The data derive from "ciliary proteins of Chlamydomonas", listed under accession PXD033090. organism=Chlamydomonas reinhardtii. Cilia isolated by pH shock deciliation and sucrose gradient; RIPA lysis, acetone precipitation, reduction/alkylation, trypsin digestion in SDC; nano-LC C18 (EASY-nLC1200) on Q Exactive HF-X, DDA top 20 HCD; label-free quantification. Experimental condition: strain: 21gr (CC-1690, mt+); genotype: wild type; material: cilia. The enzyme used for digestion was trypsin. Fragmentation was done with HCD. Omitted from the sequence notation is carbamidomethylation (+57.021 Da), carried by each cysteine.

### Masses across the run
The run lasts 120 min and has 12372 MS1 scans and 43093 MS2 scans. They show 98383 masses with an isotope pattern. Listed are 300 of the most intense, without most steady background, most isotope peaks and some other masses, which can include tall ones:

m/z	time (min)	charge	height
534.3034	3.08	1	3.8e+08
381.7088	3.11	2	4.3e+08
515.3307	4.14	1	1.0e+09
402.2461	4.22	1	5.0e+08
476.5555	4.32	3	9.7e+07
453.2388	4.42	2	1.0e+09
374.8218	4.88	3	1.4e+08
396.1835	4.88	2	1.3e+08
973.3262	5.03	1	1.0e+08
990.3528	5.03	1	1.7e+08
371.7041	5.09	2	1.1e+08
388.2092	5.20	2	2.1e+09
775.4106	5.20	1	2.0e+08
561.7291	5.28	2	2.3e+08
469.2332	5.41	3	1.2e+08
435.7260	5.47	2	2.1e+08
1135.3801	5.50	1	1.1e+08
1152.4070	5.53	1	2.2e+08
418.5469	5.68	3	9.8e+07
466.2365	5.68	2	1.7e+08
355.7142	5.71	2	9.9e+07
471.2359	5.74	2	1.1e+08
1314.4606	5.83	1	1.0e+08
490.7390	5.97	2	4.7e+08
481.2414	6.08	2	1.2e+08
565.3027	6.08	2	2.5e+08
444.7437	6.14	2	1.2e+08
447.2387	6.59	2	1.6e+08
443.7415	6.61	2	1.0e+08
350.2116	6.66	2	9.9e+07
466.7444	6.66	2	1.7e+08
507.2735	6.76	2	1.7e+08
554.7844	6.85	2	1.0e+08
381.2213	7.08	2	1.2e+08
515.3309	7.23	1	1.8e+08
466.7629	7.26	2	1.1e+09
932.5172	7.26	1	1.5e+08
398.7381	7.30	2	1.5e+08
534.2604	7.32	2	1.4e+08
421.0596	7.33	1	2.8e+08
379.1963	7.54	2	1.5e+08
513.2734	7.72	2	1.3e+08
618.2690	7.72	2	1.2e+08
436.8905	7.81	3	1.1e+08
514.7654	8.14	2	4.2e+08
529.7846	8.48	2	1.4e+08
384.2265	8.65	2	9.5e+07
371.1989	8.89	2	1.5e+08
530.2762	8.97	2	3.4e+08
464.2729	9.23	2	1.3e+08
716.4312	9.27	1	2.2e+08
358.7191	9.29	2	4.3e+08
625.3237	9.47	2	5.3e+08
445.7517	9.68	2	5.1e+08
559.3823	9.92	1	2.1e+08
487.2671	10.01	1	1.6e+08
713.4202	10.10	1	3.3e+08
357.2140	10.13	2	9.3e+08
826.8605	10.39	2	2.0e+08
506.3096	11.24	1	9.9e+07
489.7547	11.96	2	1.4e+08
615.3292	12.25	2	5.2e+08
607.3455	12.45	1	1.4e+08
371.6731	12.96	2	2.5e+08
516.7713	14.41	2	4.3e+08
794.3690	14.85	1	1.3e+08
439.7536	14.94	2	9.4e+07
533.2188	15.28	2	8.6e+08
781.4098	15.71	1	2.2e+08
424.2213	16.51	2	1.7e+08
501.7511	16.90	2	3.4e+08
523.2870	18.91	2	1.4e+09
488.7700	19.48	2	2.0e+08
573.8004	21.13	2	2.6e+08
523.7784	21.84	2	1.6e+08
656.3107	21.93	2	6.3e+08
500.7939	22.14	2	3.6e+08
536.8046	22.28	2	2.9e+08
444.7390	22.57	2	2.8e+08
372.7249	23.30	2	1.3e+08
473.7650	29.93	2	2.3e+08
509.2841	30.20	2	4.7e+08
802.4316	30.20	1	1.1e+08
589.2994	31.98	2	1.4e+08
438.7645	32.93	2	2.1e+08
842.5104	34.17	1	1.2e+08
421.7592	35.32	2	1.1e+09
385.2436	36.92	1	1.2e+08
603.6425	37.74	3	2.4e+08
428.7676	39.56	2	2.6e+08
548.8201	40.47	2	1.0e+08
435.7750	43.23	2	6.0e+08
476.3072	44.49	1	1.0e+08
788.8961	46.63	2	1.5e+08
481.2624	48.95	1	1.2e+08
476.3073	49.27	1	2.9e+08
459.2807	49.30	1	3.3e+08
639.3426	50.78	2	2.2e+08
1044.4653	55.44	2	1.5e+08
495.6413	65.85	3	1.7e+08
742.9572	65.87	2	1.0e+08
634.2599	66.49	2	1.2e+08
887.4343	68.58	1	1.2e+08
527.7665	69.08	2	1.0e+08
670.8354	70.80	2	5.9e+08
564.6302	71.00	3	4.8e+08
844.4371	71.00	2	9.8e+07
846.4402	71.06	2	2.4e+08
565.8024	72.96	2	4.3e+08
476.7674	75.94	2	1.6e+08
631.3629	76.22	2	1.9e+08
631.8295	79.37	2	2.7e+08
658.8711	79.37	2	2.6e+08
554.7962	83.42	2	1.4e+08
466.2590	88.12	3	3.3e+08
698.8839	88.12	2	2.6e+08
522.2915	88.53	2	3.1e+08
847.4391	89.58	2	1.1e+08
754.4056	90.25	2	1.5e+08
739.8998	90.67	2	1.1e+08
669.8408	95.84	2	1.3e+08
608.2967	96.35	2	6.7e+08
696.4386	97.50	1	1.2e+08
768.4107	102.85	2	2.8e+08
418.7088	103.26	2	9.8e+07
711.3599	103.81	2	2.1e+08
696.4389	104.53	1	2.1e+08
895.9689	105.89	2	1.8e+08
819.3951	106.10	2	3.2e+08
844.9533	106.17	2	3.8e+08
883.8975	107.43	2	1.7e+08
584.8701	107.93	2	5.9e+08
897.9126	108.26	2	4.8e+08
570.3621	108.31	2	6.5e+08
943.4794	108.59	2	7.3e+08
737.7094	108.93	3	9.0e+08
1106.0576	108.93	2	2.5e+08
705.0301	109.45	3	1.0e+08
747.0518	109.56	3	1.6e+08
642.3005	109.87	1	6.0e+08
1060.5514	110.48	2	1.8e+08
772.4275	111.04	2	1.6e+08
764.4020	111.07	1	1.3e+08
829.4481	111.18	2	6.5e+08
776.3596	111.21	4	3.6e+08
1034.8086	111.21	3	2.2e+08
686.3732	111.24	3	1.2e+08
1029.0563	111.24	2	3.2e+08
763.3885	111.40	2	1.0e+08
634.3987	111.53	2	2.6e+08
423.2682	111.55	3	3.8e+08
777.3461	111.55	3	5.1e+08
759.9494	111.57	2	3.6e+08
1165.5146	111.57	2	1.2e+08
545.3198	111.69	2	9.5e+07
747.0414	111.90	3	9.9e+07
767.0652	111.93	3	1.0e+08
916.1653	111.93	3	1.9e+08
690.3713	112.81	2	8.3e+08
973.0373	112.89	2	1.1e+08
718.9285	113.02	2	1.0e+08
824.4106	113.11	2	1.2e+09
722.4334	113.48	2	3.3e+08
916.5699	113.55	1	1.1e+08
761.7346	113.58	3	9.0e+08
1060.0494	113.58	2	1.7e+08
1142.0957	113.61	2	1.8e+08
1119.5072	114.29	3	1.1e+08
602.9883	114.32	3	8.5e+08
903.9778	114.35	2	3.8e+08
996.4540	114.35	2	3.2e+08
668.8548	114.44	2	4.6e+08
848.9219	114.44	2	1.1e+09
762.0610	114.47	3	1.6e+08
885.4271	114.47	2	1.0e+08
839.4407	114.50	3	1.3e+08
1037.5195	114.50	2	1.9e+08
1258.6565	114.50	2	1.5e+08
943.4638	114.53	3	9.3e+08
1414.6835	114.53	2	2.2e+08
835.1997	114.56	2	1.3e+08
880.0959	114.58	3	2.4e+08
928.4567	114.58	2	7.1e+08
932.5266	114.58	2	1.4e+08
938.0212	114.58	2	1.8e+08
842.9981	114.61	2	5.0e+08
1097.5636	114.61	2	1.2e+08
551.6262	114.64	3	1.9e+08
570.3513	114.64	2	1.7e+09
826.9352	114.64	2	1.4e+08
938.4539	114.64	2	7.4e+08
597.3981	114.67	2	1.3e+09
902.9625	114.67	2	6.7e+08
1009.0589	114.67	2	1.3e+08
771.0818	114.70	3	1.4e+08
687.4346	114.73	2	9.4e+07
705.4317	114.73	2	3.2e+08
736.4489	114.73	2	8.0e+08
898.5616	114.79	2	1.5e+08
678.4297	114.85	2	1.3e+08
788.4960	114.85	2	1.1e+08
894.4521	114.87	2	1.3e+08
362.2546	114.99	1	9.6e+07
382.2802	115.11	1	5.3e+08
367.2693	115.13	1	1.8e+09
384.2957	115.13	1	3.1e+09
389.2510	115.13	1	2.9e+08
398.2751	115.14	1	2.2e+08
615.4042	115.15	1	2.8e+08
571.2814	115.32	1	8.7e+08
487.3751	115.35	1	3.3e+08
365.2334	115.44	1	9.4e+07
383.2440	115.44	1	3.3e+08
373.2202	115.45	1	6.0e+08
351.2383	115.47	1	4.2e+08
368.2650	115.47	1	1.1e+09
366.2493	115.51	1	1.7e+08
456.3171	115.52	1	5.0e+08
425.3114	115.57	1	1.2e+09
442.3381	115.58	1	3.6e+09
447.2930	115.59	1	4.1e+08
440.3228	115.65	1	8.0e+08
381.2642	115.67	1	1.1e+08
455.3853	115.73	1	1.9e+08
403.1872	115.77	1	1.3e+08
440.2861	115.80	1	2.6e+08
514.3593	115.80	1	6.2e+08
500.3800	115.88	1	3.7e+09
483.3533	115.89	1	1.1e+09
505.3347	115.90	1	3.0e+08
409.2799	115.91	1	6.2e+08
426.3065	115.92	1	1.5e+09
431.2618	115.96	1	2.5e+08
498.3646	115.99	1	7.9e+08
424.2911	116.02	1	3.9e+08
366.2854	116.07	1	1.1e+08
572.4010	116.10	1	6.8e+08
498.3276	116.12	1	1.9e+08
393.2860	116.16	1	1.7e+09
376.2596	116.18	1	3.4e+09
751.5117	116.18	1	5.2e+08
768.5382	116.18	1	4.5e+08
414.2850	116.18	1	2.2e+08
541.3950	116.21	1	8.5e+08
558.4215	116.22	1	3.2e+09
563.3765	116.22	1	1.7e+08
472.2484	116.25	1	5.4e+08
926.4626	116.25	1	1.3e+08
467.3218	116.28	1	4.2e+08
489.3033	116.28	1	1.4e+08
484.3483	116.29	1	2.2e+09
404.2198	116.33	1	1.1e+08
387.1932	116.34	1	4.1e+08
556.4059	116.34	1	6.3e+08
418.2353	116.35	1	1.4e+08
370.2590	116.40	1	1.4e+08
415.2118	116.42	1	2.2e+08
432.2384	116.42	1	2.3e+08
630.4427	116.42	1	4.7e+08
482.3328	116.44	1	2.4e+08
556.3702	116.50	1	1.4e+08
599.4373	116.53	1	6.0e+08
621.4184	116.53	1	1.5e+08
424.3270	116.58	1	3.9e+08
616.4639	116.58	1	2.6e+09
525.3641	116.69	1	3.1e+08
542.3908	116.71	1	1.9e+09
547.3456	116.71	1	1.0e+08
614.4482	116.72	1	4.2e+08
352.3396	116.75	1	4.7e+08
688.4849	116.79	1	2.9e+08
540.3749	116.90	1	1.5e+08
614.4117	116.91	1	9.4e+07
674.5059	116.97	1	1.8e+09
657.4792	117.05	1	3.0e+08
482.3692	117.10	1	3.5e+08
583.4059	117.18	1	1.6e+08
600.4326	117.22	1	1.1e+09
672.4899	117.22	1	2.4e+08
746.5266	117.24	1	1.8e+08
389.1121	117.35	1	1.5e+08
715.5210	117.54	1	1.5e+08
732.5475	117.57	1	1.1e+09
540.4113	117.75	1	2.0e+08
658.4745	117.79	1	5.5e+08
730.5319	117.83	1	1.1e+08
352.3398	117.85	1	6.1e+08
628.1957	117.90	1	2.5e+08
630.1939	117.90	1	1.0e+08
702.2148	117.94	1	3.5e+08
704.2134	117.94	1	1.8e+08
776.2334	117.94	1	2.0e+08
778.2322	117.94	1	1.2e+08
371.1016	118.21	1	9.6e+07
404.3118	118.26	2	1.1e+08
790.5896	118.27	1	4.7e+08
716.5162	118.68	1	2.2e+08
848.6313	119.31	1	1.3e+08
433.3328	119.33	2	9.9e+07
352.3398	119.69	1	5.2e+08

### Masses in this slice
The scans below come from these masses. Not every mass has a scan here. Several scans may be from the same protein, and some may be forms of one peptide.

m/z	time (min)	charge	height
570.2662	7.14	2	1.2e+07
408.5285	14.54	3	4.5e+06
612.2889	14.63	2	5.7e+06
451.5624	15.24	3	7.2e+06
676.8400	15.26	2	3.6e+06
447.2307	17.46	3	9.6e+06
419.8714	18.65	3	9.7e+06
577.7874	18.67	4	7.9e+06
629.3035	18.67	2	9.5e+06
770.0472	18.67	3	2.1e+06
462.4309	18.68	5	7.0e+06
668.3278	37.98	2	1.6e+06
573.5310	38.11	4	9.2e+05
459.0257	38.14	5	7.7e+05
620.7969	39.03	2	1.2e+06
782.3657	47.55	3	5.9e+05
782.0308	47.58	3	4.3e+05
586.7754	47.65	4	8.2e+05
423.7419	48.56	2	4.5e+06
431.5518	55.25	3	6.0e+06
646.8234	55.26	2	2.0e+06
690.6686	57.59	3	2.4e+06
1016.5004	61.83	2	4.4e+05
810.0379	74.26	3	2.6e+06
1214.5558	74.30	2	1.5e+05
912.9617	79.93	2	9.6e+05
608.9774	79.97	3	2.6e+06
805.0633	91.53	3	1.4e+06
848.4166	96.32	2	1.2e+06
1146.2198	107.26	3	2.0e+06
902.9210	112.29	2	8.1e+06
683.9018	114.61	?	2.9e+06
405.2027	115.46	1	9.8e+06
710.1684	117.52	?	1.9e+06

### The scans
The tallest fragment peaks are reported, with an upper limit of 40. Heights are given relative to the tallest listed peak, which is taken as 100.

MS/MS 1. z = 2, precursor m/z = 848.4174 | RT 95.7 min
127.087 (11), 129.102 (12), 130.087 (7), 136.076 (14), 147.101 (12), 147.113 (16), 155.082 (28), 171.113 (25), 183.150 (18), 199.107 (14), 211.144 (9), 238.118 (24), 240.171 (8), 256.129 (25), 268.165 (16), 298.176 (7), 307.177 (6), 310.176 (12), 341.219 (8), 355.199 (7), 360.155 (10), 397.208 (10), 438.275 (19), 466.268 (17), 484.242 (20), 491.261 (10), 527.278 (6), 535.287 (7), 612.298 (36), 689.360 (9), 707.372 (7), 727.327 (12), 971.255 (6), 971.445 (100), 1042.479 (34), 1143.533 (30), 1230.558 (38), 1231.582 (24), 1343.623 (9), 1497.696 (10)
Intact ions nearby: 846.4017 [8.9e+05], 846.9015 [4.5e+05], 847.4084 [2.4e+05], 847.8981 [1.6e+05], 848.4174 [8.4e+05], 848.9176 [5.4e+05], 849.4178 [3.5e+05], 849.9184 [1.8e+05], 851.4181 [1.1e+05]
Sequence: PTGPLSTAPFDGASSYK
Match confidence: 99%
Source protein: Uncharacterized protein (CHLRE_14g613550v5, A0A2K3CXE3)
Peak annotations:
m/z 127.087: internal-GP-28
m/z 129.102: y1-18
m/z 130.087: y1-17
m/z 136.076: imm. Y
m/z 147.113: y1
m/z 155.082: internal-GP
m/z 171.113: a2
m/z 183.150: internal-PL-28
m/z 199.107: b2
m/z 211.144: internal-PL
m/z 238.118: b3-18
m/z 256.129: b3
m/z 268.165: internal-GPL
m/z 298.176: internal-PLS
m/z 310.176: y2
m/z 355.199: internal-GPLS
m/z 360.155: internal-PFD
m/z 397.208: y3
m/z 466.268: b5
m/z 484.242: y4
m/z 535.287: b6-18
m/z 612.298: y6
m/z 707.372: b8-18
m/z 727.327: y7
m/z 971.445: y9
m/z 1042.479: y10
m/z 1143.533: y11
m/z 1230.558: y12

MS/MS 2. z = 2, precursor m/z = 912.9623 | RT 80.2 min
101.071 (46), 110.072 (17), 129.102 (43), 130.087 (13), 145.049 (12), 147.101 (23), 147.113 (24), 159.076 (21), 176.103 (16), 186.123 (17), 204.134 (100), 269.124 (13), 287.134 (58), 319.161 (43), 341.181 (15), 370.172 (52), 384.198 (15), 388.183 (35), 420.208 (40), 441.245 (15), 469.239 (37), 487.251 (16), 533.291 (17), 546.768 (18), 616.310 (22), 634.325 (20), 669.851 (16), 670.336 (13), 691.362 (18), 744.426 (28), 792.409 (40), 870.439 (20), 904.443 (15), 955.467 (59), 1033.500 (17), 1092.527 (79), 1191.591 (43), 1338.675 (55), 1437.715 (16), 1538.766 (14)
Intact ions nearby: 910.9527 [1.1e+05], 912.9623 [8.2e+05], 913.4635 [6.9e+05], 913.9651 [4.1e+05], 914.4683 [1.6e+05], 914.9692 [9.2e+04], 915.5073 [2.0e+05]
Sequence: TGQTVFVHYTGTLTDGK
Match confidence: 99%
Source protein: peptidylprolyl isomerase (CHLRE_13g586300v5, A8HUK0)
Peak annotations:
m/z 101.071: imm. Q
m/z 110.072: imm. H
m/z 129.102: y1-18
m/z 130.087: y1-17
m/z 147.113: y1
m/z 159.076: b2
m/z 186.123: y2-18
m/z 204.134: y2
m/z 269.124: b3-18
m/z 287.134: b3
m/z 319.161: y3
m/z 370.172: b4-18
m/z 388.183: b4
m/z 420.208: y4
m/z 469.239: b5-18
m/z 487.251: b5
m/z 533.291: y5
m/z 546.768: y10^2
m/z 616.310: b6-18
m/z 634.325: b6
m/z 691.362: y7
m/z 792.409: y8
m/z 870.439: b8
m/z 904.443: p-17^2
m/z 955.467: y9
m/z 1033.500: b9
m/z 1092.527: y10
m/z 1191.591: b11
m/z 1338.675: y12
m/z 1437.715: y13
m/z 1538.766: y14

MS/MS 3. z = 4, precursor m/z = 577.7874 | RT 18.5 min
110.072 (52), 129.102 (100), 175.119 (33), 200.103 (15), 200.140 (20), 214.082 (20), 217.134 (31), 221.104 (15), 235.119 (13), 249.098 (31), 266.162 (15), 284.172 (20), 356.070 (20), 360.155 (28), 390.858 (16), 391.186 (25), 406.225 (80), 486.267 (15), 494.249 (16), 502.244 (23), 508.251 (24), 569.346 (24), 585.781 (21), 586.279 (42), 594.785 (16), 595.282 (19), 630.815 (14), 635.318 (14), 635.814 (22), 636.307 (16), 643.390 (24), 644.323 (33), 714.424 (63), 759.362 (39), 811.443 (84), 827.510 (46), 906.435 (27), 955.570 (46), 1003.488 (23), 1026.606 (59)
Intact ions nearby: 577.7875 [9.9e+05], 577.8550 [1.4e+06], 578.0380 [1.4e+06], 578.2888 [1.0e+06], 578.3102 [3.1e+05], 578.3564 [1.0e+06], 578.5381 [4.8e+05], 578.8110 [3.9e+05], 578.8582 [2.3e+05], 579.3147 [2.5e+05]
Sequence: QHAGPVHAPHSSVPFDGTTTHK
Match confidence: 90%
Source protein: Uncharacterized protein (CHLRE_14g613550v5, A0A2K3CXE3)
Peak annotations:
m/z 110.072: imm. H
m/z 129.102: y1-18
m/z 249.098: b2-17
m/z 266.162: y2-18
m/z 284.172: y2
m/z 360.155: internal-PFD
m/z 391.186: b8-17^2
m/z 486.267: y4
m/z 502.244: y9^2
m/z 508.251: b10-17^2
m/z 594.785: b12-18^2
m/z 595.282: b12-17^2
m/z 644.323: y6
m/z 759.362: y7
m/z 906.435: y8
m/z 1003.488: y9
Probable second peptide in the scan: KAQLAQQVLR, charge 2, m/z 577.86; its peaks: y1 175.119, b2 200.140, y5 643.390, y6 714.424, y7 827.510, y8 955.570, y9 1026.606

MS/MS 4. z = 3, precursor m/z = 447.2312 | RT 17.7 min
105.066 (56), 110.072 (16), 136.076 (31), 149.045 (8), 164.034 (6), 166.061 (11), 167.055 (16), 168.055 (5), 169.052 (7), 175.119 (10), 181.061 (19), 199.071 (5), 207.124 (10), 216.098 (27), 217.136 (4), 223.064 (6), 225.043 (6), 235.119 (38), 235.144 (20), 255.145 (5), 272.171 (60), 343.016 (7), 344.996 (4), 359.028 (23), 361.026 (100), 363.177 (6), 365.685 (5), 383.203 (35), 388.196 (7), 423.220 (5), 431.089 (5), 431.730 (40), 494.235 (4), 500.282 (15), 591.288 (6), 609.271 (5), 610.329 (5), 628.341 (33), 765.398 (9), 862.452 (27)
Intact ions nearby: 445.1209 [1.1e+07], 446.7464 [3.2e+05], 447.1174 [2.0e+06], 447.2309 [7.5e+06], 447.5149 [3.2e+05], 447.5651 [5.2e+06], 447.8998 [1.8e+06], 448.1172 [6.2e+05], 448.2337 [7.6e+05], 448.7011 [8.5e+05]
Sequence: SQYVPHQVEPR
Match confidence: 99%
Source protein: Uncharacterized protein (CHLRE_14g613550v5, A0A2K3CXE3)
Peak annotations:
m/z 110.072: imm. H
m/z 136.076: imm. Y
m/z 175.119: y1
m/z 199.071: b2-17
m/z 207.124: internal-PH-28
m/z 216.098: b2
m/z 235.119: internal-PH
m/z 255.145: y2-17
m/z 272.171: y2
m/z 363.177: internal-PHQ
m/z 383.203: y6^2
m/z 423.220: y7-17^2
m/z 431.730: y7^2
m/z 494.235: internal-HQVE
m/z 500.282: y4
m/z 591.288: internal-PHQVE
m/z 610.329: y5-18
m/z 628.341: y5
m/z 765.398: y6
m/z 862.452: y7

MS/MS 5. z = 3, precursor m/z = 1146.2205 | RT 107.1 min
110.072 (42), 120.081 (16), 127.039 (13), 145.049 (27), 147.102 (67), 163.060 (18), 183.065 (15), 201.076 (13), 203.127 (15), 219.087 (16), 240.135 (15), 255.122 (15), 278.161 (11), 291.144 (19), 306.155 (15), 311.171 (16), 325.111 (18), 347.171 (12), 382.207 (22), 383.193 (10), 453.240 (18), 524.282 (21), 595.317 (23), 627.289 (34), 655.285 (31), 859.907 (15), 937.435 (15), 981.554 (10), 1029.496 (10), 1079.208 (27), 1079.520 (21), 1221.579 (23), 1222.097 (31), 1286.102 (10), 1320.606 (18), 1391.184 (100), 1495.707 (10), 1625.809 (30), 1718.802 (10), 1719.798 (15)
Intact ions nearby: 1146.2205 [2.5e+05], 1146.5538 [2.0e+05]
Sequence: SDFPAHPIEPRPPAPGGQYTPNTAPFAGSSESR via the M+1 peak
Match confidence: 60%
Source protein: Uncharacterized protein (CHLRE_14g613550v5, A0A2K3CXE3), if the peptide is right
Peak annotations:
m/z 110.072: imm. H
m/z 120.081: imm. F
m/z 306.155: internal-PAH
m/z 627.289: a6
m/z 655.285: b6
m/z 937.435: y9
m/z 1029.496: y30^3
m/z 1221.579: y24^2
m/z 1286.102: y25^2
m/z 1320.606: y13
m/z 1391.184: y27^2
m/z 1495.707: b14-17

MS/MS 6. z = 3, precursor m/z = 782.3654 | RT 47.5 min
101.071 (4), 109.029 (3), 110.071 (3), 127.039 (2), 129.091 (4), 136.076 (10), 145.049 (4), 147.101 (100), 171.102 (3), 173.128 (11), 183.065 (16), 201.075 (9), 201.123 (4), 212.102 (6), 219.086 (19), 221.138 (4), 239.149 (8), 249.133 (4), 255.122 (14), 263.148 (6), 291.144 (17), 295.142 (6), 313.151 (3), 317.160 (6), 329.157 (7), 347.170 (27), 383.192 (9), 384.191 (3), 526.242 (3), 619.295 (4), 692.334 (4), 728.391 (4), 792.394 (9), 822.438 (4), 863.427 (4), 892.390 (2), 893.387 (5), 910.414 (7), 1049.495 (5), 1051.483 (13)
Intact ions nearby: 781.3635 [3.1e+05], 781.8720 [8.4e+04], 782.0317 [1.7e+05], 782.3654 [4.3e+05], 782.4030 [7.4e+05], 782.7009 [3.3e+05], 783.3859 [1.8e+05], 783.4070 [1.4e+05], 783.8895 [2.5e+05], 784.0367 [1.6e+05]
Sequence: QAHGGPAYQPNTAPFDGTSHYK via the M+1 peak
Match confidence: 60%
Source protein: Uncharacterized protein (CHLRE_14g613550v5, A0A2K3CXE3), if the peptide is right
Peak annotations:
m/z 101.071: a1
m/z 110.071: imm. H
m/z 136.076: imm. Y
m/z 526.242: y9^2
m/z 619.295: b7
m/z 692.334: y6
m/z 893.387: b9-17
m/z 910.414: b9
m/z 1051.483: y9

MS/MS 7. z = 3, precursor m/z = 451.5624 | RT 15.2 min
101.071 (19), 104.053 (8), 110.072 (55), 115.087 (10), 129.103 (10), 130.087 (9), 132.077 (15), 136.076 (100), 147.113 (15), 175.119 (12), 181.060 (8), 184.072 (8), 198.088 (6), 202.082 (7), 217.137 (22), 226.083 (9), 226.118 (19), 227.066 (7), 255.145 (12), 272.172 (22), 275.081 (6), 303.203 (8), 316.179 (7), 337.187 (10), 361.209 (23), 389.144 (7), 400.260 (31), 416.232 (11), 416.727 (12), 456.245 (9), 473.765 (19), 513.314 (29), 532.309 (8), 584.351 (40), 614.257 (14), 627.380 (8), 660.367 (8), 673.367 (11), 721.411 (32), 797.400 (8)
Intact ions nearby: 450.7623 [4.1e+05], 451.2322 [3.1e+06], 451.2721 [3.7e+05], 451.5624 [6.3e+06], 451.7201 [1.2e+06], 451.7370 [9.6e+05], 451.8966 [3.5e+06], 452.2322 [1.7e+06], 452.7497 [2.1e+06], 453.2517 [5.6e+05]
Sequence: QDYPQHALQPR
Match confidence: 99%
Source protein: Uncharacterized protein (CHLRE_14g613550v5, A0A2K3CXE3)
Peak annotations:
m/z 101.071: a1
m/z 110.072: imm. H
m/z 136.076: imm. Y
m/z 175.119: y1
m/z 226.083: b2-18
m/z 226.118: internal-PQ
m/z 227.066: b2-17
m/z 255.145: y2-17
m/z 272.172: y2
m/z 316.179: y8^3
m/z 361.209: y6^2
m/z 389.144: b3-18
m/z 416.727: y7-17^2
m/z 473.765: y8^2
m/z 513.314: y4
m/z 584.351: y5
m/z 614.257: b5-18
m/z 721.411: y6

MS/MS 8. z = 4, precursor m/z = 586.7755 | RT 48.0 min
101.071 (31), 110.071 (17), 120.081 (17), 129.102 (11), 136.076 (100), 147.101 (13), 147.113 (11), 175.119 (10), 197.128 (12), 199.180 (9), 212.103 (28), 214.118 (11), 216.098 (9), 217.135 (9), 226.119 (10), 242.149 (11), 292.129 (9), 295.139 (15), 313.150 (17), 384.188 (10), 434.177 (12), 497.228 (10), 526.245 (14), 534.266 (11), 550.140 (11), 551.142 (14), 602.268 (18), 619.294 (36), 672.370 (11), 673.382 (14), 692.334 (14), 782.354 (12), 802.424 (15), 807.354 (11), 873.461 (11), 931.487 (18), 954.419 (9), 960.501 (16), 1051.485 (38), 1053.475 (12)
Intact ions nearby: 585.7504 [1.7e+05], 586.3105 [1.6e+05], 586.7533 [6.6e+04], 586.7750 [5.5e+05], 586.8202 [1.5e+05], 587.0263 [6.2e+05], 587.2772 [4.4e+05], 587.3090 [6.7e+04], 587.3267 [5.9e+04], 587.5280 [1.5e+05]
Sequence: QAHGGPAYQPNTAPFDGTSHYK
Match confidence: 90%
Source protein: Uncharacterized protein (CHLRE_14g613550v5, A0A2K3CXE3)
Peak annotations:
m/z 101.071: a1
m/z 110.071: imm. H
m/z 120.081: imm. F
m/z 129.102: y1-18
m/z 136.076: imm. Y
m/z 147.113: y1
m/z 212.103: internal-PN
m/z 216.098: internal-NT
m/z 226.119: internal-QP
m/z 292.129: internal-YQ
m/z 295.139: internal-PNT-18
m/z 313.150: internal-PNT
m/z 384.188: internal-PNTA
m/z 434.177: b5-17
m/z 526.245: y9^2
m/z 534.266: y4
m/z 602.268: b7-17
m/z 619.294: b7
m/z 692.334: y6
m/z 782.354: b8
m/z 807.354: y7
m/z 954.419: y8
m/z 1051.485: y9

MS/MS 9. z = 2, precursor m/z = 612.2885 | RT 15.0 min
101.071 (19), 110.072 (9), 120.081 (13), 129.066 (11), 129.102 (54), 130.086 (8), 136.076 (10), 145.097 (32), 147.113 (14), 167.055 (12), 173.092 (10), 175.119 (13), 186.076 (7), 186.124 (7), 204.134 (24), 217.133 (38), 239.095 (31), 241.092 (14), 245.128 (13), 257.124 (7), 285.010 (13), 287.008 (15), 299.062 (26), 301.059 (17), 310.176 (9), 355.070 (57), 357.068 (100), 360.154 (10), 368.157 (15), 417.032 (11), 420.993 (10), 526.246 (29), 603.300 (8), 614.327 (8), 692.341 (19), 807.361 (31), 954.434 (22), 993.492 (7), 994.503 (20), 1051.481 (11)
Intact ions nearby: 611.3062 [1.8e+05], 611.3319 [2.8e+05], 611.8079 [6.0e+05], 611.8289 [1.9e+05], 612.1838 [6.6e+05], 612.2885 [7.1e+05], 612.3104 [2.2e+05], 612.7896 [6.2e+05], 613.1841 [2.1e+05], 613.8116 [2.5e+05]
Against scan 8, this peptide measures about 1120.51 Da lighter. The peaks in common include that scan's y1, y6, y7, y8, y9 and y9^2.
Sequence: TAPFDGTSHYK
Match confidence: 99%
Source protein: Uncharacterized protein (CHLRE_14g613550v5, A0A2K3CXE3)
Peak annotations:
m/z 110.072: imm. H
m/z 120.081: imm. F
m/z 129.102: y1-18
m/z 130.086: y1-17
m/z 136.076: imm. Y
m/z 145.097: a2
m/z 147.113: y1
m/z 173.092: b2
m/z 310.176: y2
m/z 360.154: internal-PFD
m/z 526.246: y9^2
m/z 692.341: y6
m/z 807.361: y7
m/z 954.434: y8
m/z 1051.481: y9

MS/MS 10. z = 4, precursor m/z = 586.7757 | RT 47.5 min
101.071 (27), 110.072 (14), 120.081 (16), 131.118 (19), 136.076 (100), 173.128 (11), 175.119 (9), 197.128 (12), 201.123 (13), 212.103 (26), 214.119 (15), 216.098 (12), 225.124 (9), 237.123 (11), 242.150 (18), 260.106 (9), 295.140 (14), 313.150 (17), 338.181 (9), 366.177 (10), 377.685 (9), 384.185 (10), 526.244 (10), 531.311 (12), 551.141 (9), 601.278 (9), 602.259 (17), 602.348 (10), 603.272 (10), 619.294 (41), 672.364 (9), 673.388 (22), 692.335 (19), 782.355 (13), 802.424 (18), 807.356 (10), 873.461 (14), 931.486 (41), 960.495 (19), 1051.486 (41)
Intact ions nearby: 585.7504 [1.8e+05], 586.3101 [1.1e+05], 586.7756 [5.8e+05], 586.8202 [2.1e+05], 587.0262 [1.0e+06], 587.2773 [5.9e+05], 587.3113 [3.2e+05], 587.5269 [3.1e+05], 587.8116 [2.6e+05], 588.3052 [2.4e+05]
The same precursor as scan 8. Shared peaks include that scan's b7, b8, y6, y7, y9 and y9^2.
Sequence: QAHGGPAYQPNTAPFDGTSHYK
Match confidence: 60%
Source protein: Uncharacterized protein (CHLRE_14g613550v5, A0A2K3CXE3), if the peptide is right
Peak annotations:
m/z 101.071: a1
m/z 110.072: imm. H
m/z 120.081: imm. F
m/z 136.076: imm. Y
m/z 212.103: internal-PN
m/z 216.098: internal-NT
m/z 295.140: internal-PNT-18
m/z 313.150: internal-PNT
m/z 384.185: internal-PNTA
m/z 526.244: y9^2
m/z 601.278: b7-18
m/z 602.259: b7-17
m/z 603.272: b12-17^2
m/z 619.294: b7
m/z 692.335: y6
m/z 782.355: b8
m/z 807.356: y7
m/z 1051.486: y9

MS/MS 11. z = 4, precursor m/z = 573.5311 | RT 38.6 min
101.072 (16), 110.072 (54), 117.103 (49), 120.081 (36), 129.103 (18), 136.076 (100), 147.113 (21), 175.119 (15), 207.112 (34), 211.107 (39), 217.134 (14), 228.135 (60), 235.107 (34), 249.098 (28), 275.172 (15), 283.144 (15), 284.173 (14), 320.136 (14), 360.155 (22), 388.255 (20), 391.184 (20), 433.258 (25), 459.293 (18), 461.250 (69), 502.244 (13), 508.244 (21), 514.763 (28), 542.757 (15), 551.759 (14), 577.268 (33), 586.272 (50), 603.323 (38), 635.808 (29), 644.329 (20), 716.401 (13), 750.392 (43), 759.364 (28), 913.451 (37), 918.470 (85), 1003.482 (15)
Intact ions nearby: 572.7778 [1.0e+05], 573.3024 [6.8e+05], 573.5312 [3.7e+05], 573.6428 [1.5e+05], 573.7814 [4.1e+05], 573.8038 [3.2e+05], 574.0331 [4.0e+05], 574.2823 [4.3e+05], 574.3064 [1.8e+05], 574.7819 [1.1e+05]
Relative to scan 3, this peptide measures about 17.03 Da lighter. Shared peaks include that scan's y2, y6, y7, y9 and y9^2.
Sequence: [Gln->pyro-Glu]-QHAGPVHAPHSSVPFDGTTTHK
Match confidence: 90%
Source protein: Uncharacterized protein (CHLRE_14g613550v5, A0A2K3CXE3)
Peak annotations:
m/z 101.072: imm. Q
m/z 110.072: imm. H
m/z 120.081: imm. F
m/z 129.103: y1-18
m/z 147.113: y1
m/z 249.098: b2
m/z 284.173: y2
m/z 320.136: b3
m/z 360.155: internal-PFD
m/z 391.184: b8^2
m/z 502.244: y9^2
m/z 508.244: b10^2
m/z 542.757: b11-18^2
m/z 551.759: b11^2
m/z 586.272: b12-18^2
m/z 635.808: b13-18^2
m/z 644.329: y6
m/z 759.364: y7
m/z 1003.482: y9

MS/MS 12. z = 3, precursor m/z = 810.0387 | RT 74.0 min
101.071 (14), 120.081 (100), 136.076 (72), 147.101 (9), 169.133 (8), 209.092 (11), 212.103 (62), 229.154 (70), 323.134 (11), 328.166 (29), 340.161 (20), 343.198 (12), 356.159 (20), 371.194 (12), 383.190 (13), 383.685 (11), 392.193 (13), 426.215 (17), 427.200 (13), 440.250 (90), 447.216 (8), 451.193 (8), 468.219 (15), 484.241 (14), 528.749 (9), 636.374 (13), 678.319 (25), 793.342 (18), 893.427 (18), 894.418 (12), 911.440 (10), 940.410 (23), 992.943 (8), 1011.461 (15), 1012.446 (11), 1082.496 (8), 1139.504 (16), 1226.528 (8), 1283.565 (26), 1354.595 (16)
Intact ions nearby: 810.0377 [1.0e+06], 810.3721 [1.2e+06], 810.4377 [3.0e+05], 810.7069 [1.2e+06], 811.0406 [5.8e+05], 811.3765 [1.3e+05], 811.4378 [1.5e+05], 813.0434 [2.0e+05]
Sequence: QPFAPNQQYAGSGAAFDGHSSYK
Match confidence: 99%
Source protein: Uncharacterized protein (CHLRE_14g613550v5, A0A2K3CXE3)
Peak annotations:
m/z 101.071: a1
m/z 120.081: imm. F
m/z 136.076: imm. Y
m/z 209.092: b2-17
m/z 212.103: internal-PN
m/z 340.161: internal-PNQ
m/z 356.159: b3-17
m/z 426.215: b4-18
m/z 427.200: b4-17
m/z 468.219: internal-PNQQ
m/z 484.241: y4
m/z 678.319: y6
m/z 793.342: y7
m/z 893.427: b8-18
m/z 894.418: b8-17
m/z 911.440: b8
m/z 940.410: y8
m/z 992.943: y19^2
m/z 1011.461: y9
m/z 1082.496: y10
m/z 1139.504: y11
m/z 1226.528: y12
m/z 1283.565: y13
m/z 1354.595: y14

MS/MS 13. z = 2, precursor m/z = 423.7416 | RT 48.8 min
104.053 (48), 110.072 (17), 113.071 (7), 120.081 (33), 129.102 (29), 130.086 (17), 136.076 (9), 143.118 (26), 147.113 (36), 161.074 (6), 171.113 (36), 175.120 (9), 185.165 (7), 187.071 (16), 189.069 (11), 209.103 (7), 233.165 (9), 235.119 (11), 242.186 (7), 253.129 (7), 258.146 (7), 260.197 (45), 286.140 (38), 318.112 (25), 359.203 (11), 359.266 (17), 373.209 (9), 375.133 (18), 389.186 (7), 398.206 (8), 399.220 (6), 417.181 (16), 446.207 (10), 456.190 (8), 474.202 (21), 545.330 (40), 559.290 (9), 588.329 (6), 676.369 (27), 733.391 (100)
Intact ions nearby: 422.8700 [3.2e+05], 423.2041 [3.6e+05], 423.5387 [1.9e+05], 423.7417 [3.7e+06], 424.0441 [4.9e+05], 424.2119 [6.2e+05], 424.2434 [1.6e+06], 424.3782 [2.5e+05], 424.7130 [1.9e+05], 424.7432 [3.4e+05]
Sequence: LGMGEVIK
Match confidence: 99%
Source protein: peptidylprolyl isomerase (CHLRE_13g586300v5, A8HUK0)
Peak annotations:
m/z 104.053: imm. M
m/z 129.102: y1-18
m/z 130.086: y1-17
m/z 143.118: a2
m/z 147.113: y1
m/z 161.074: internal-GM-28
m/z 171.113: b2
m/z 187.071: internal-GE
m/z 189.069: internal-GM
m/z 242.186: y2-18
m/z 260.197: y2
m/z 286.140: internal-GEV
m/z 318.112: internal-MGE
m/z 359.266: y3
m/z 375.133: internal-GMGE
m/z 399.220: internal-GEVI
m/z 417.181: internal-MGEV
m/z 545.330: y5
m/z 676.369: y6
m/z 733.391: y7

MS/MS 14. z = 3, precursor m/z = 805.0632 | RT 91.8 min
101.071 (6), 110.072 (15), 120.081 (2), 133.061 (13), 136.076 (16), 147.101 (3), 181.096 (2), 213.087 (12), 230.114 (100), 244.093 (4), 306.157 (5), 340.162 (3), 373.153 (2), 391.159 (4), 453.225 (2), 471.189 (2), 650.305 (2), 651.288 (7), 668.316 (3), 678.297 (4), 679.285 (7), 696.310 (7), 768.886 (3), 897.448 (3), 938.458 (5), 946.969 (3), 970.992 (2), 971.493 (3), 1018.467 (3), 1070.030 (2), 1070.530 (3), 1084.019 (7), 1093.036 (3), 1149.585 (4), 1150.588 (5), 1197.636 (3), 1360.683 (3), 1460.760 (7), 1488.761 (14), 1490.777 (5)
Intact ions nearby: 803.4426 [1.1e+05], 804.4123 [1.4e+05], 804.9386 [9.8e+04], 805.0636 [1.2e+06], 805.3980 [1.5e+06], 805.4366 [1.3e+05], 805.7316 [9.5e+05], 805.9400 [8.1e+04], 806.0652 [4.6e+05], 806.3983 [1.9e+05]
Sequence: QDFPAHPIEPRPPAPGGQYQPN
Match confidence: 90%
Source protein: Uncharacterized protein (CHLRE_14g613550v5, A0A2K3CXE3)
Peak annotations:
m/z 101.071: a1
m/z 110.072: imm. H
m/z 120.081: imm. F
m/z 133.061: y1
m/z 136.076: imm. Y
m/z 213.087: y2-17
m/z 230.114: y2
m/z 244.093: b2
m/z 306.157: internal-PAH
m/z 340.162: y3-18
m/z 373.153: b3-18
m/z 391.159: b3
m/z 453.225: internal-FPAH
m/z 471.189: b4-17
m/z 668.316: a6
m/z 678.297: b6-18
m/z 679.285: b6-17
m/z 696.310: b6
m/z 768.886: b14-17^2
m/z 938.458: b18-17^2
m/z 946.969: b18^2
m/z 1018.467: b9-17
m/z 1084.019: b20-17^2

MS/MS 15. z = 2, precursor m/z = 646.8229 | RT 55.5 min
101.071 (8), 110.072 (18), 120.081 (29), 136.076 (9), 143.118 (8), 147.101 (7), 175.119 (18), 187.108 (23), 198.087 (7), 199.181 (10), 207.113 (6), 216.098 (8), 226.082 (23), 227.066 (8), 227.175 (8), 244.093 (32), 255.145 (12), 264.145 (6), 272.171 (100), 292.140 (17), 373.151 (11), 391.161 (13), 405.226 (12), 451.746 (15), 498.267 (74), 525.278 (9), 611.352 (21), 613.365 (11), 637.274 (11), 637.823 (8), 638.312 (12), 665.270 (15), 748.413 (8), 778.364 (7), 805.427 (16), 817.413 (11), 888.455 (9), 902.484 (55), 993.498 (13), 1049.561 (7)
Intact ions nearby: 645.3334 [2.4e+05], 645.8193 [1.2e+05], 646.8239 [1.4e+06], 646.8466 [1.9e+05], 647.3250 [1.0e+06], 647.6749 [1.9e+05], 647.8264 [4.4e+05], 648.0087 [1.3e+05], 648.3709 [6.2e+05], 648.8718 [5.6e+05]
Sequence: QDFPGHIPEPR
Match confidence: 99%
Source protein: Uncharacterized protein (CHLRE_14g613550v5, A0A2K3CXE3)
Peak annotations:
m/z 101.071: a1
m/z 110.072: imm. H
m/z 120.081: imm. F
m/z 175.119: y1
m/z 216.098: a2
m/z 226.082: b2-18
m/z 227.066: b2-17
m/z 244.093: b2
m/z 255.145: y2-17
m/z 272.171: y2
m/z 292.140: internal-PGH
m/z 373.151: b3-18
m/z 391.161: b3
m/z 405.226: internal-PGHI
m/z 451.746: y8^2
m/z 498.267: y4
m/z 525.278: y9^2
m/z 611.352: y5
m/z 637.823: p-18^2
m/z 638.312: p-17^2
m/z 665.270: b6-17
m/z 748.413: y6
m/z 805.427: y7
m/z 902.484: y8
m/z 1049.561: y9

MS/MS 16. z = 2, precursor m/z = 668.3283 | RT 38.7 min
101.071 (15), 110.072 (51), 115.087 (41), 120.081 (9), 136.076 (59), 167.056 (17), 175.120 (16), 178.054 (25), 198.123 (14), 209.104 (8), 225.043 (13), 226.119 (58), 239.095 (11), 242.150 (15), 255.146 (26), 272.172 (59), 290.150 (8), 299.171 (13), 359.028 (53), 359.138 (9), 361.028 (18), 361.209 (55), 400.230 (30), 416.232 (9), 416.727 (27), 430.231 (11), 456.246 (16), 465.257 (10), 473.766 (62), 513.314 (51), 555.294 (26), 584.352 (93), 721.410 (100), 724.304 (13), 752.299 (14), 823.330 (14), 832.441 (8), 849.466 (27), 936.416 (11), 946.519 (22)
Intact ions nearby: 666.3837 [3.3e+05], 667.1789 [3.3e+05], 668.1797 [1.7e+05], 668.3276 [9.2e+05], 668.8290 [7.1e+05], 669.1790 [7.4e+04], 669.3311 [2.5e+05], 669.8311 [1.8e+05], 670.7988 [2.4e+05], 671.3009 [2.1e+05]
Compared with scan 7, the neutral mass is about 17.02 Da lighter. Shared peaks include that scan's y1, y2, y4, y5, y6, y6^2 and y8^2.
Sequence: [Gln->pyro-Glu]-QDYPQHALQPR
Match confidence: 99%
Source protein: Uncharacterized protein (CHLRE_14g613550v5, A0A2K3CXE3)
Peak annotations:
m/z 101.071: imm. Q
m/z 110.072: imm. H
m/z 136.076: imm. Y
m/z 175.120: y1
m/z 198.123: internal-PQ-28
m/z 209.104: internal-HA
m/z 226.119: internal-PQ
m/z 242.150: internal-LQ
m/z 255.146: y2-17
m/z 272.172: y2
m/z 361.209: y6^2
m/z 400.230: y3
m/z 416.727: y7-17^2
m/z 465.257: y8-17^2
m/z 473.766: y8^2
m/z 513.314: y4
m/z 555.294: y9^2
m/z 584.352: y5
m/z 721.410: y6
m/z 724.304: a6
m/z 752.299: b6
m/z 823.330: b7
m/z 832.441: y7-17
m/z 849.466: y7
m/z 936.416: b8
m/z 946.519: y8

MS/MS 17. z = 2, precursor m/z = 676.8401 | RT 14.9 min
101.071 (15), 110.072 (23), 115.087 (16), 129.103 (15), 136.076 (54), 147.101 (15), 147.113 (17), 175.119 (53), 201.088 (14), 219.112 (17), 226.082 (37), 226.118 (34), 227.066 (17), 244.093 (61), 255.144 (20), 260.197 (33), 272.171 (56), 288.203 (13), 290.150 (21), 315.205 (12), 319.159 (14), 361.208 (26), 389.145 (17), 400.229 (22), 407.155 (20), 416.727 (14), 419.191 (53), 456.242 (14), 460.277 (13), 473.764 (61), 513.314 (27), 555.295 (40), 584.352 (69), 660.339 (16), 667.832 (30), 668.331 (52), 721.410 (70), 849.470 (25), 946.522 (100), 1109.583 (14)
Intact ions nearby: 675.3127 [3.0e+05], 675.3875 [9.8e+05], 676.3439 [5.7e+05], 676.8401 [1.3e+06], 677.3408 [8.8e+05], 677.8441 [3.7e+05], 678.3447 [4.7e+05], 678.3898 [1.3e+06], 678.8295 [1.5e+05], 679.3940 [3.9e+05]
Same neutral mass as scan 7, at another charge and at about the same time. Recurring here: scan 7's y1, y2, y4, y5, y6, y6^2 and y8^2.
Sequence: QDYPQHALQPR
Match confidence: 99%
Source protein: Uncharacterized protein (CHLRE_14g613550v5, A0A2K3CXE3)
Peak annotations:
m/z 101.071: a1
m/z 110.072: imm. H
m/z 136.076: imm. Y
m/z 175.119: y1
m/z 226.082: b2-18
m/z 226.118: internal-PQ
m/z 227.066: b2-17
m/z 244.093: b2
m/z 255.144: y2-17
m/z 272.171: y2
m/z 361.208: y6^2
m/z 389.145: b3-18
m/z 400.229: y3
m/z 407.155: b3
m/z 416.727: y7-17^2
m/z 473.764: y8^2
m/z 513.314: y4
m/z 555.295: y9^2
m/z 584.352: y5
m/z 667.832: p-18^2
m/z 668.331: p-17^2
m/z 721.410: y6
m/z 849.470: y7
m/z 946.522: y8
m/z 1109.583: y9

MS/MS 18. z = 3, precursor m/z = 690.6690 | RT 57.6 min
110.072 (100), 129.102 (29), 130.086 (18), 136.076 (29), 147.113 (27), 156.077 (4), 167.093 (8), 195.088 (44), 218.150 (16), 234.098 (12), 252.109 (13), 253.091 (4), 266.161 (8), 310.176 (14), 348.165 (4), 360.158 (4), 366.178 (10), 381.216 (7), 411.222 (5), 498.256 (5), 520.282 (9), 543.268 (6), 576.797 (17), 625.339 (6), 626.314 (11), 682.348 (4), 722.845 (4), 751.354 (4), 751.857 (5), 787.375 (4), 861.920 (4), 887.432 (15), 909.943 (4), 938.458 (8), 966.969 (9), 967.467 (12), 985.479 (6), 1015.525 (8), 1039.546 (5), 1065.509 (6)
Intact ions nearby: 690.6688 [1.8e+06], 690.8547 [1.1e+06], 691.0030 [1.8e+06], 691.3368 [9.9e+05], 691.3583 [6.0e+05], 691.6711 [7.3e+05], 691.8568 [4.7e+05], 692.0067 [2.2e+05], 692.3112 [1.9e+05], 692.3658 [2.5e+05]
Sequence: HGGPPPMRPSAPFDGASTYK
Match confidence: 99%
Source protein: Uncharacterized protein (CHLRE_14g613550v5, A0A2K3CXE3)
Peak annotations:
m/z 110.072: imm. H
m/z 129.102: y1-18
m/z 130.086: y1-17
m/z 136.076: imm. Y
m/z 147.113: y1
m/z 167.093: a2
m/z 195.088: b2
m/z 234.098: b3-18
m/z 252.109: b3
m/z 310.176: y2
m/z 360.158: internal-PFD
m/z 411.222: y3
m/z 498.256: y4
m/z 543.268: b6
m/z 626.314: y6
m/z 722.845: b14^2
m/z 751.354: b15^2
m/z 751.857: b15^2 iso1
m/z 909.943: y17^2
m/z 938.458: y18^2
m/z 966.969: y19^2
m/z 967.467: y19^2 iso1

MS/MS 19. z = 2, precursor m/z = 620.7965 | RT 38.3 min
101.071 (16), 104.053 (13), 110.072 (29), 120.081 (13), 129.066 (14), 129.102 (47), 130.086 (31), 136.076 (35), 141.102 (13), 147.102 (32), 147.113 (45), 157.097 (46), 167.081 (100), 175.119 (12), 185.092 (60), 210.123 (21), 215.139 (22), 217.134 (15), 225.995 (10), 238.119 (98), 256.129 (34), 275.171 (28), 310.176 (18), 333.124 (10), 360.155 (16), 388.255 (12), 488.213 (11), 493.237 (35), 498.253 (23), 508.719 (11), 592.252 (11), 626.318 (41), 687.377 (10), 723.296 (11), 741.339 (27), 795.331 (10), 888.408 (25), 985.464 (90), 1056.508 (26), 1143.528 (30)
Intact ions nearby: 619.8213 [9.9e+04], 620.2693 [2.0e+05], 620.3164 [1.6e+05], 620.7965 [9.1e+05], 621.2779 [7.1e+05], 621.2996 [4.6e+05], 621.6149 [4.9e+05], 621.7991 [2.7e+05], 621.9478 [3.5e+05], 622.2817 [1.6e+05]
Compared with scan 18, the neutral mass is about 829.41 Da lighter. Shared peaks include scan 18's y1, y2, y4 and y6.
Sequence: PSAPFDGASTYK
Match confidence: 99%
Source protein: Uncharacterized protein (CHLRE_14g613550v5, A0A2K3CXE3)
Peak annotations:
m/z 101.071: internal-GA-28
m/z 120.081: imm. F
m/z 129.066: internal-GA
m/z 129.102: y1-18
m/z 130.086: y1-17
m/z 136.076: imm. Y
m/z 147.113: y1
m/z 157.097: a2
m/z 167.081: b2-18
m/z 185.092: b2
m/z 238.119: b3-18
m/z 256.129: b3
m/z 310.176: y2
m/z 360.155: internal-PFD
m/z 488.213: internal-PFDGA
m/z 493.237: y9^2
m/z 498.253: y4
m/z 626.318: y6
m/z 741.339: y7
m/z 888.408: y8
m/z 985.464: y9
m/z 1056.508: y10
m/z 1143.528: y11

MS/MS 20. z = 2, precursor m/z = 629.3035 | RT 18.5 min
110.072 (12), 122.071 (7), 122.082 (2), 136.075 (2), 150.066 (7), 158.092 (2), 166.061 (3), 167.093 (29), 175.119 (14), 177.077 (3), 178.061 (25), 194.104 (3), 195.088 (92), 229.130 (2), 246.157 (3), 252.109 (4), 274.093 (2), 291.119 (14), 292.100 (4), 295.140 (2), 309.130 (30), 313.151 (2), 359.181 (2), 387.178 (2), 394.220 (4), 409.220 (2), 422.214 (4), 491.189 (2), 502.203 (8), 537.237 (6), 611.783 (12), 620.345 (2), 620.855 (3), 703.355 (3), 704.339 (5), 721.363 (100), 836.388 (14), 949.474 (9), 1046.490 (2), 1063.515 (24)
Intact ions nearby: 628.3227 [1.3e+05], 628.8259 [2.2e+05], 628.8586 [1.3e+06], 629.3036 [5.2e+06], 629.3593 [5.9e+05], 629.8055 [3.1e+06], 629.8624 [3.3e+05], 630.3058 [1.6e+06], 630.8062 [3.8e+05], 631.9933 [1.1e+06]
Sequence: GHNIDPSQYAR
Match confidence: 99%
Source protein: Uncharacterized protein (CHLRE_14g613550v5, A0A2K3CXE3)
Peak annotations:
m/z 110.072: imm. H
m/z 136.075: imm. Y
m/z 158.092: y1-17
m/z 167.093: a2
m/z 175.119: y1
m/z 177.077: b2-18
m/z 195.088: b2
m/z 229.130: y2-17
m/z 246.157: y2
m/z 252.109: internal-HN
m/z 291.119: b3-18
m/z 295.140: internal-PSQ-18
m/z 309.130: b3
m/z 313.151: internal-PSQ
m/z 394.220: a4
m/z 409.220: y3
m/z 422.214: b4
m/z 537.237: b5
m/z 703.355: y6-18
m/z 704.339: y6-17
m/z 721.363: y6
m/z 836.388: y7
m/z 949.474: y8
m/z 1046.490: y9-17
m/z 1063.515: y9

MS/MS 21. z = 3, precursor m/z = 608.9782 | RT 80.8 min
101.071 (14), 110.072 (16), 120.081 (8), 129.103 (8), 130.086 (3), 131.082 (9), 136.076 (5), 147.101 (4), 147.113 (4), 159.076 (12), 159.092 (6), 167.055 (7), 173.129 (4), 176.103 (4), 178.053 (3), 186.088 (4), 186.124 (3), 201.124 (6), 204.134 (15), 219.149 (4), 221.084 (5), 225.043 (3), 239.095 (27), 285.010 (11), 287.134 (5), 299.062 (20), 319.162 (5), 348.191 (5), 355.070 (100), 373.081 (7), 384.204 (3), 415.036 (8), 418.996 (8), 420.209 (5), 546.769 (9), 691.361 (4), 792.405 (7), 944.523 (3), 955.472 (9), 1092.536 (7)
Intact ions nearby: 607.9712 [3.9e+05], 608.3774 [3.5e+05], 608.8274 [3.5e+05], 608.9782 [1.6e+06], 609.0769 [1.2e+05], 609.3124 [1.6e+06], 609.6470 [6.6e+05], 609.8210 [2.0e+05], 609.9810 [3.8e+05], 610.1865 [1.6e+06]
Same neutral mass as scan 2, in a different charge state. Shared peaks include that scan's y2, y3, y4, y7, y8, y9, y10 and y10^2.
Sequence: TGQTVFVHYTGTLTDGK
Match confidence: 99%
Source protein: peptidylprolyl isomerase (CHLRE_13g586300v5, A8HUK0)
Peak annotations:
m/z 101.071: imm. Q
m/z 110.072: imm. H
m/z 120.081: imm. F
m/z 129.103: y1-18
m/z 130.086: y1-17
m/z 131.082: a2
m/z 136.076: imm. Y
m/z 147.113: y1
m/z 159.076: b2
m/z 186.124: y2-18
m/z 204.134: y2
m/z 287.134: b3
m/z 319.162: y3
m/z 348.191: internal-TVF
m/z 384.204: internal-FVH
m/z 420.209: y4
m/z 546.769: y10^2
m/z 691.361: y7
m/z 792.405: y8
m/z 955.472: y9
m/z 1092.536: y10

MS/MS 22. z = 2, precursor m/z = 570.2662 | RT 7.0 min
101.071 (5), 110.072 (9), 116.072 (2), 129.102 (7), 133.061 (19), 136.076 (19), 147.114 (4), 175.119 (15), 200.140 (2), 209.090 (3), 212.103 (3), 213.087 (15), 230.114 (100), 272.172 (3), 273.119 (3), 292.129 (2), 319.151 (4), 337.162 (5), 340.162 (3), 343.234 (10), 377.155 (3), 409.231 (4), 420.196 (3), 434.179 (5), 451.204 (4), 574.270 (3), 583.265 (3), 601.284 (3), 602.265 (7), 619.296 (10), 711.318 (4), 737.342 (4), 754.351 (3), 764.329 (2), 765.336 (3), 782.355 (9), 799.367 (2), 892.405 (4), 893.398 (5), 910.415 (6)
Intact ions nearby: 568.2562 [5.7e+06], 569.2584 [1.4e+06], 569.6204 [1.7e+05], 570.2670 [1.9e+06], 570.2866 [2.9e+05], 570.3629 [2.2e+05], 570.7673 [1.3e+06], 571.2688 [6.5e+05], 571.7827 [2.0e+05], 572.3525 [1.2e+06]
Sequence: QAHGGPAYQPN
Match confidence: 99%
Source protein: Uncharacterized protein (CHLRE_14g613550v5, A0A2K3CXE3)
Peak annotations:
m/z 101.071: a1
m/z 110.072: imm. H
m/z 133.061: y1
m/z 136.076: imm. Y
m/z 212.103: y2-18
m/z 213.087: y2-17
m/z 230.114: y2
m/z 292.129: internal-YQ
m/z 319.151: b3-18
m/z 337.162: b3
m/z 340.162: y3-18
m/z 377.155: b4-17
m/z 434.179: b5-17
m/z 451.204: b5
m/z 601.284: b7-18
m/z 602.265: b7-17
m/z 619.296: b7
m/z 765.336: b8-17
m/z 782.355: b8
m/z 892.405: b9-18
m/z 893.398: b9-17
m/z 910.415: b9

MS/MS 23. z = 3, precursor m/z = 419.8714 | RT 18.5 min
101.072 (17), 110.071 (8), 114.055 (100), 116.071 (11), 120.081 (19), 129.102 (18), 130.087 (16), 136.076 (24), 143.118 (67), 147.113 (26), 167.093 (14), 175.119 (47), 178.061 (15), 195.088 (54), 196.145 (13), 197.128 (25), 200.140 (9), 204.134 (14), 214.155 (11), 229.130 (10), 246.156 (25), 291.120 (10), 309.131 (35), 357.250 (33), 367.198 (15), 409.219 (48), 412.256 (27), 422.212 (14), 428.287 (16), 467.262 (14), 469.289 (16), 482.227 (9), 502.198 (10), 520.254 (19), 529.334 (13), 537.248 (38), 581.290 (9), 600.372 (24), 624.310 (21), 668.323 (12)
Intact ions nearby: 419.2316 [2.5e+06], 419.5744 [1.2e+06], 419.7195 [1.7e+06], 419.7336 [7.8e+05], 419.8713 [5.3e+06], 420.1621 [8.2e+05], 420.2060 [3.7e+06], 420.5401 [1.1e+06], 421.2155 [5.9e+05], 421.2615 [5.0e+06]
The same neutral mass as scan 20, at another charge and at about the same time. Shared peaks include that scan's b2, b3, b4, y1, y2 and y3.
Sequence: GHNIDPSQYAR
Match confidence: 99%
Source protein: Uncharacterized protein (CHLRE_14g613550v5, A0A2K3CXE3)
Peak annotations:
m/z 101.072: imm. Q
m/z 110.071: imm. H
m/z 136.076: imm. Y
m/z 167.093: a2
m/z 175.119: y1
m/z 195.088: b2
m/z 229.130: y2-17
m/z 246.156: y2
m/z 291.120: b3-18
m/z 309.131: b3
m/z 409.219: y3
m/z 422.212: b4
m/z 520.254: y4-17
m/z 624.310: y5

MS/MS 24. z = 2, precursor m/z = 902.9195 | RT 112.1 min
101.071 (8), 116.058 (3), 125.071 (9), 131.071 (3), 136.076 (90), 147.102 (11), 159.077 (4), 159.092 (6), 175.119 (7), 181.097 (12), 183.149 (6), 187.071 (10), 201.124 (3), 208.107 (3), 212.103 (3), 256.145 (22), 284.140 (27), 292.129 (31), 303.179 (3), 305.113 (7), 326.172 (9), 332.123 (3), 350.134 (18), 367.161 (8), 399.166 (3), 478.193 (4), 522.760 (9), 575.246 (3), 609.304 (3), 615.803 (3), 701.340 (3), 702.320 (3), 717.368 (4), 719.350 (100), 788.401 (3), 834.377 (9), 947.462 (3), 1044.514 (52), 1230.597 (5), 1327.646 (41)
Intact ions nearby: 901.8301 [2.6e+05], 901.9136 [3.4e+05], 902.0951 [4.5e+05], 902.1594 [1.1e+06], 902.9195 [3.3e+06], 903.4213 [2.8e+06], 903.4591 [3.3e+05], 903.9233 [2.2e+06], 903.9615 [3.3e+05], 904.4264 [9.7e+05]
Sequence: DAYQPWPIDPSTMQR
Match confidence: 99%
Source protein: Uncharacterized protein (CHLRE_14g613550v5, A0A2K3CXE3)
Peak annotations:
m/z 101.071: imm. Q
m/z 136.076: imm. Y
m/z 159.077: a2
m/z 159.092: imm. W
m/z 175.119: y1
m/z 187.071: b2
m/z 256.145: internal-PW-28
m/z 284.140: internal-PW
m/z 292.129: internal-YQ
m/z 303.179: y2
m/z 326.172: internal-PID
m/z 332.123: b3-18
m/z 350.134: b3
m/z 478.193: b4
m/z 522.760: y9^2
m/z 575.246: b5
m/z 609.304: internal-PWPID
m/z 615.803: y10^2
m/z 701.340: y6-18
m/z 702.320: y6-17
m/z 719.350: y6
m/z 834.377: y7
m/z 947.462: y8
m/z 1044.514: y9
m/z 1230.597: y10
m/z 1327.646: y11

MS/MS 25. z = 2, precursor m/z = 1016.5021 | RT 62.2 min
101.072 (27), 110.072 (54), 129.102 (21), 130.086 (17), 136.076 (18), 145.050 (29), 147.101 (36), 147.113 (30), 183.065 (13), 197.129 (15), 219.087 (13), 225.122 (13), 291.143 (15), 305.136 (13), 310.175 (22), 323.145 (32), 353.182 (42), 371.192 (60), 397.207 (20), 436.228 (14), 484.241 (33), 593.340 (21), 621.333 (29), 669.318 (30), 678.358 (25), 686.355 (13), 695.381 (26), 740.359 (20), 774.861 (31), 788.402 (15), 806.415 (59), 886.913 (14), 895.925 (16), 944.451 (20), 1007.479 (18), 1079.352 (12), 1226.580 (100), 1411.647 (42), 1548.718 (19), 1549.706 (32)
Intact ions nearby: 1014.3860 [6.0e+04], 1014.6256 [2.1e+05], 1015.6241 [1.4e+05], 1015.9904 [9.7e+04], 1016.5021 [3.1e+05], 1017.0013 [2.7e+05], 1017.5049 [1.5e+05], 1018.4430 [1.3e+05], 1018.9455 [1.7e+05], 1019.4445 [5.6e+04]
Sequence: EIQLHGQPNAGFAGQSSYK
Match confidence: 99%
Source protein: Uncharacterized protein (CHLRE_14g613550v5, A0A2K3CXE3)
Peak annotations:
m/z 101.072: imm. Q
m/z 110.072: imm. H
m/z 129.102: y1-18
m/z 130.086: y1-17
m/z 136.076: imm. Y
m/z 147.113: y1
m/z 225.122: b2-18
m/z 310.175: y2
m/z 323.145: internal-HGQ
m/z 353.182: b3-18
m/z 371.192: b3
m/z 397.207: y3
m/z 436.228: internal-QLHG
m/z 484.241: y4
m/z 593.340: a5
m/z 621.333: b5
m/z 669.318: y6
m/z 678.358: b6
m/z 740.359: y7
m/z 774.861: y15^2
m/z 788.402: b7-18
m/z 806.415: b7
m/z 886.913: y17-17^2
m/z 944.451: y9
m/z 1007.479: p-18^2
m/z 1226.580: y12
m/z 1411.647: y14
m/z 1548.718: y15

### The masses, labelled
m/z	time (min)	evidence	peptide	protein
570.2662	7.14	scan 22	QAHGGPAYQPN	Uncharacterized protein (A0A2K3CXE3)
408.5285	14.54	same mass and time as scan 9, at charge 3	TAPFDGTSHYK	Uncharacterized protein (A0A2K3CXE3)
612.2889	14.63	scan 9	TAPFDGTSHYK	Uncharacterized protein (A0A2K3CXE3)
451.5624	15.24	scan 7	QDYPQHALQPR	Uncharacterized protein (A0A2K3CXE3)
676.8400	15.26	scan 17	QDYPQHALQPR	Uncharacterized protein (A0A2K3CXE3)
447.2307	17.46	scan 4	SQYVPHQVEPR	Uncharacterized protein (A0A2K3CXE3)
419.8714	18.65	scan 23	GHNIDPSQYAR	Uncharacterized protein (A0A2K3CXE3)
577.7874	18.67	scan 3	QHAGPVHAPHSSVPFDGTTTHK	Uncharacterized protein (A0A2K3CXE3)
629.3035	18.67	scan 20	GHNIDPSQYAR	Uncharacterized protein (A0A2K3CXE3)
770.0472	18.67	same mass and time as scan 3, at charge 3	QHAGPVHAPHSSVPFDGTTTHK	Uncharacterized protein (A0A2K3CXE3)
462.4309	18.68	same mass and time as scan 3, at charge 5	QHAGPVHAPHSSVPFDGTTTHK	Uncharacterized protein (A0A2K3CXE3)
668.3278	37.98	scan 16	[Gln->pyro-Glu]-QDYPQHALQPR	Uncharacterized protein (A0A2K3CXE3)
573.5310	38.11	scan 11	[Gln->pyro-Glu]-QHAGPVHAPHSSVPFDGTTTHK	Uncharacterized protein (A0A2K3CXE3)
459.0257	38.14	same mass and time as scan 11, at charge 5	[Gln->pyro-Glu]-QHAGPVHAPHSSVPFDGTTTHK	Uncharacterized protein (A0A2K3CXE3)
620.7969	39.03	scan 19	PSAPFDGASTYK	Uncharacterized protein (A0A2K3CXE3)
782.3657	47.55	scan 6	QAHGGPAYQPNTAPFDGTSHYK via the M+1 peak (uncertain)	Uncharacterized protein (A0A2K3CXE3), if the peptide is right
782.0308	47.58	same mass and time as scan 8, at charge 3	QAHGGPAYQPNTAPFDGTSHYK	Uncharacterized protein (A0A2K3CXE3)
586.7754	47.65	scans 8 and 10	QAHGGPAYQPNTAPFDGTSHYK	Uncharacterized protein (A0A2K3CXE3)
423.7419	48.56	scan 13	LGMGEVIK	peptidylprolyl isomerase (A8HUK0)
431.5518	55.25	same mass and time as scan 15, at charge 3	QDFPGHIPEPR	Uncharacterized protein (A0A2K3CXE3)
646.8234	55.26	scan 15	QDFPGHIPEPR	Uncharacterized protein (A0A2K3CXE3)
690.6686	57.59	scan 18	HGGPPPMRPSAPFDGASTYK	Uncharacterized protein (A0A2K3CXE3)
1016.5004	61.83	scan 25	EIQLHGQPNAGFAGQSSYK	Uncharacterized protein (A0A2K3CXE3)
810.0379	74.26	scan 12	QPFAPNQQYAGSGAAFDGHSSYK	Uncharacterized protein (A0A2K3CXE3)
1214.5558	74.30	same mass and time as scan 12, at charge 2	QPFAPNQQYAGSGAAFDGHSSYK	Uncharacterized protein (A0A2K3CXE3)
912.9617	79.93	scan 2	TGQTVFVHYTGTLTDGK	peptidylprolyl isomerase (A8HUK0)
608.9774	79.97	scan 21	TGQTVFVHYTGTLTDGK	peptidylprolyl isomerase (A8HUK0)
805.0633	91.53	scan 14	QDFPAHPIEPRPPAPGGQYQPN	Uncharacterized protein (A0A2K3CXE3)
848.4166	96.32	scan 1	PTGPLSTAPFDGASSYK	Uncharacterized protein (A0A2K3CXE3)
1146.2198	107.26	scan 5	SDFPAHPIEPRPPAPGGQYTPNTAPFAGSSESR via the M+1 peak (uncertain)	Uncharacterized protein (A0A2K3CXE3), if the peptide is right
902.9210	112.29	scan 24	DAYQPWPIDPSTMQR	Uncharacterized protein (A0A2K3CXE3)
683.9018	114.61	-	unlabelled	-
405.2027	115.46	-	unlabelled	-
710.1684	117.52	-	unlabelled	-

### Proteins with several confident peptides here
- Scans 1, 3, 4, 7, 8, 9, 11, 12, 14, 15, 16, 17, 18, 19, 20, 22, 23, 24 and 25: 15 peptides of Uncharacterized protein (CHLRE_14g613550v5, A0A2K3CXE3). These scans cover residues 18-92, 108-118, 123-205 and 239-273 of its 288 residues. Scans 5, 6 and 10 may belong here too.
- Scans 2, 13 and 21: 2 peptides of peptidylprolyl isomerase (CHLRE_13g586300v5, A8HUK0). These scans cover residues 19-35 and 51-58 of its 108 residues.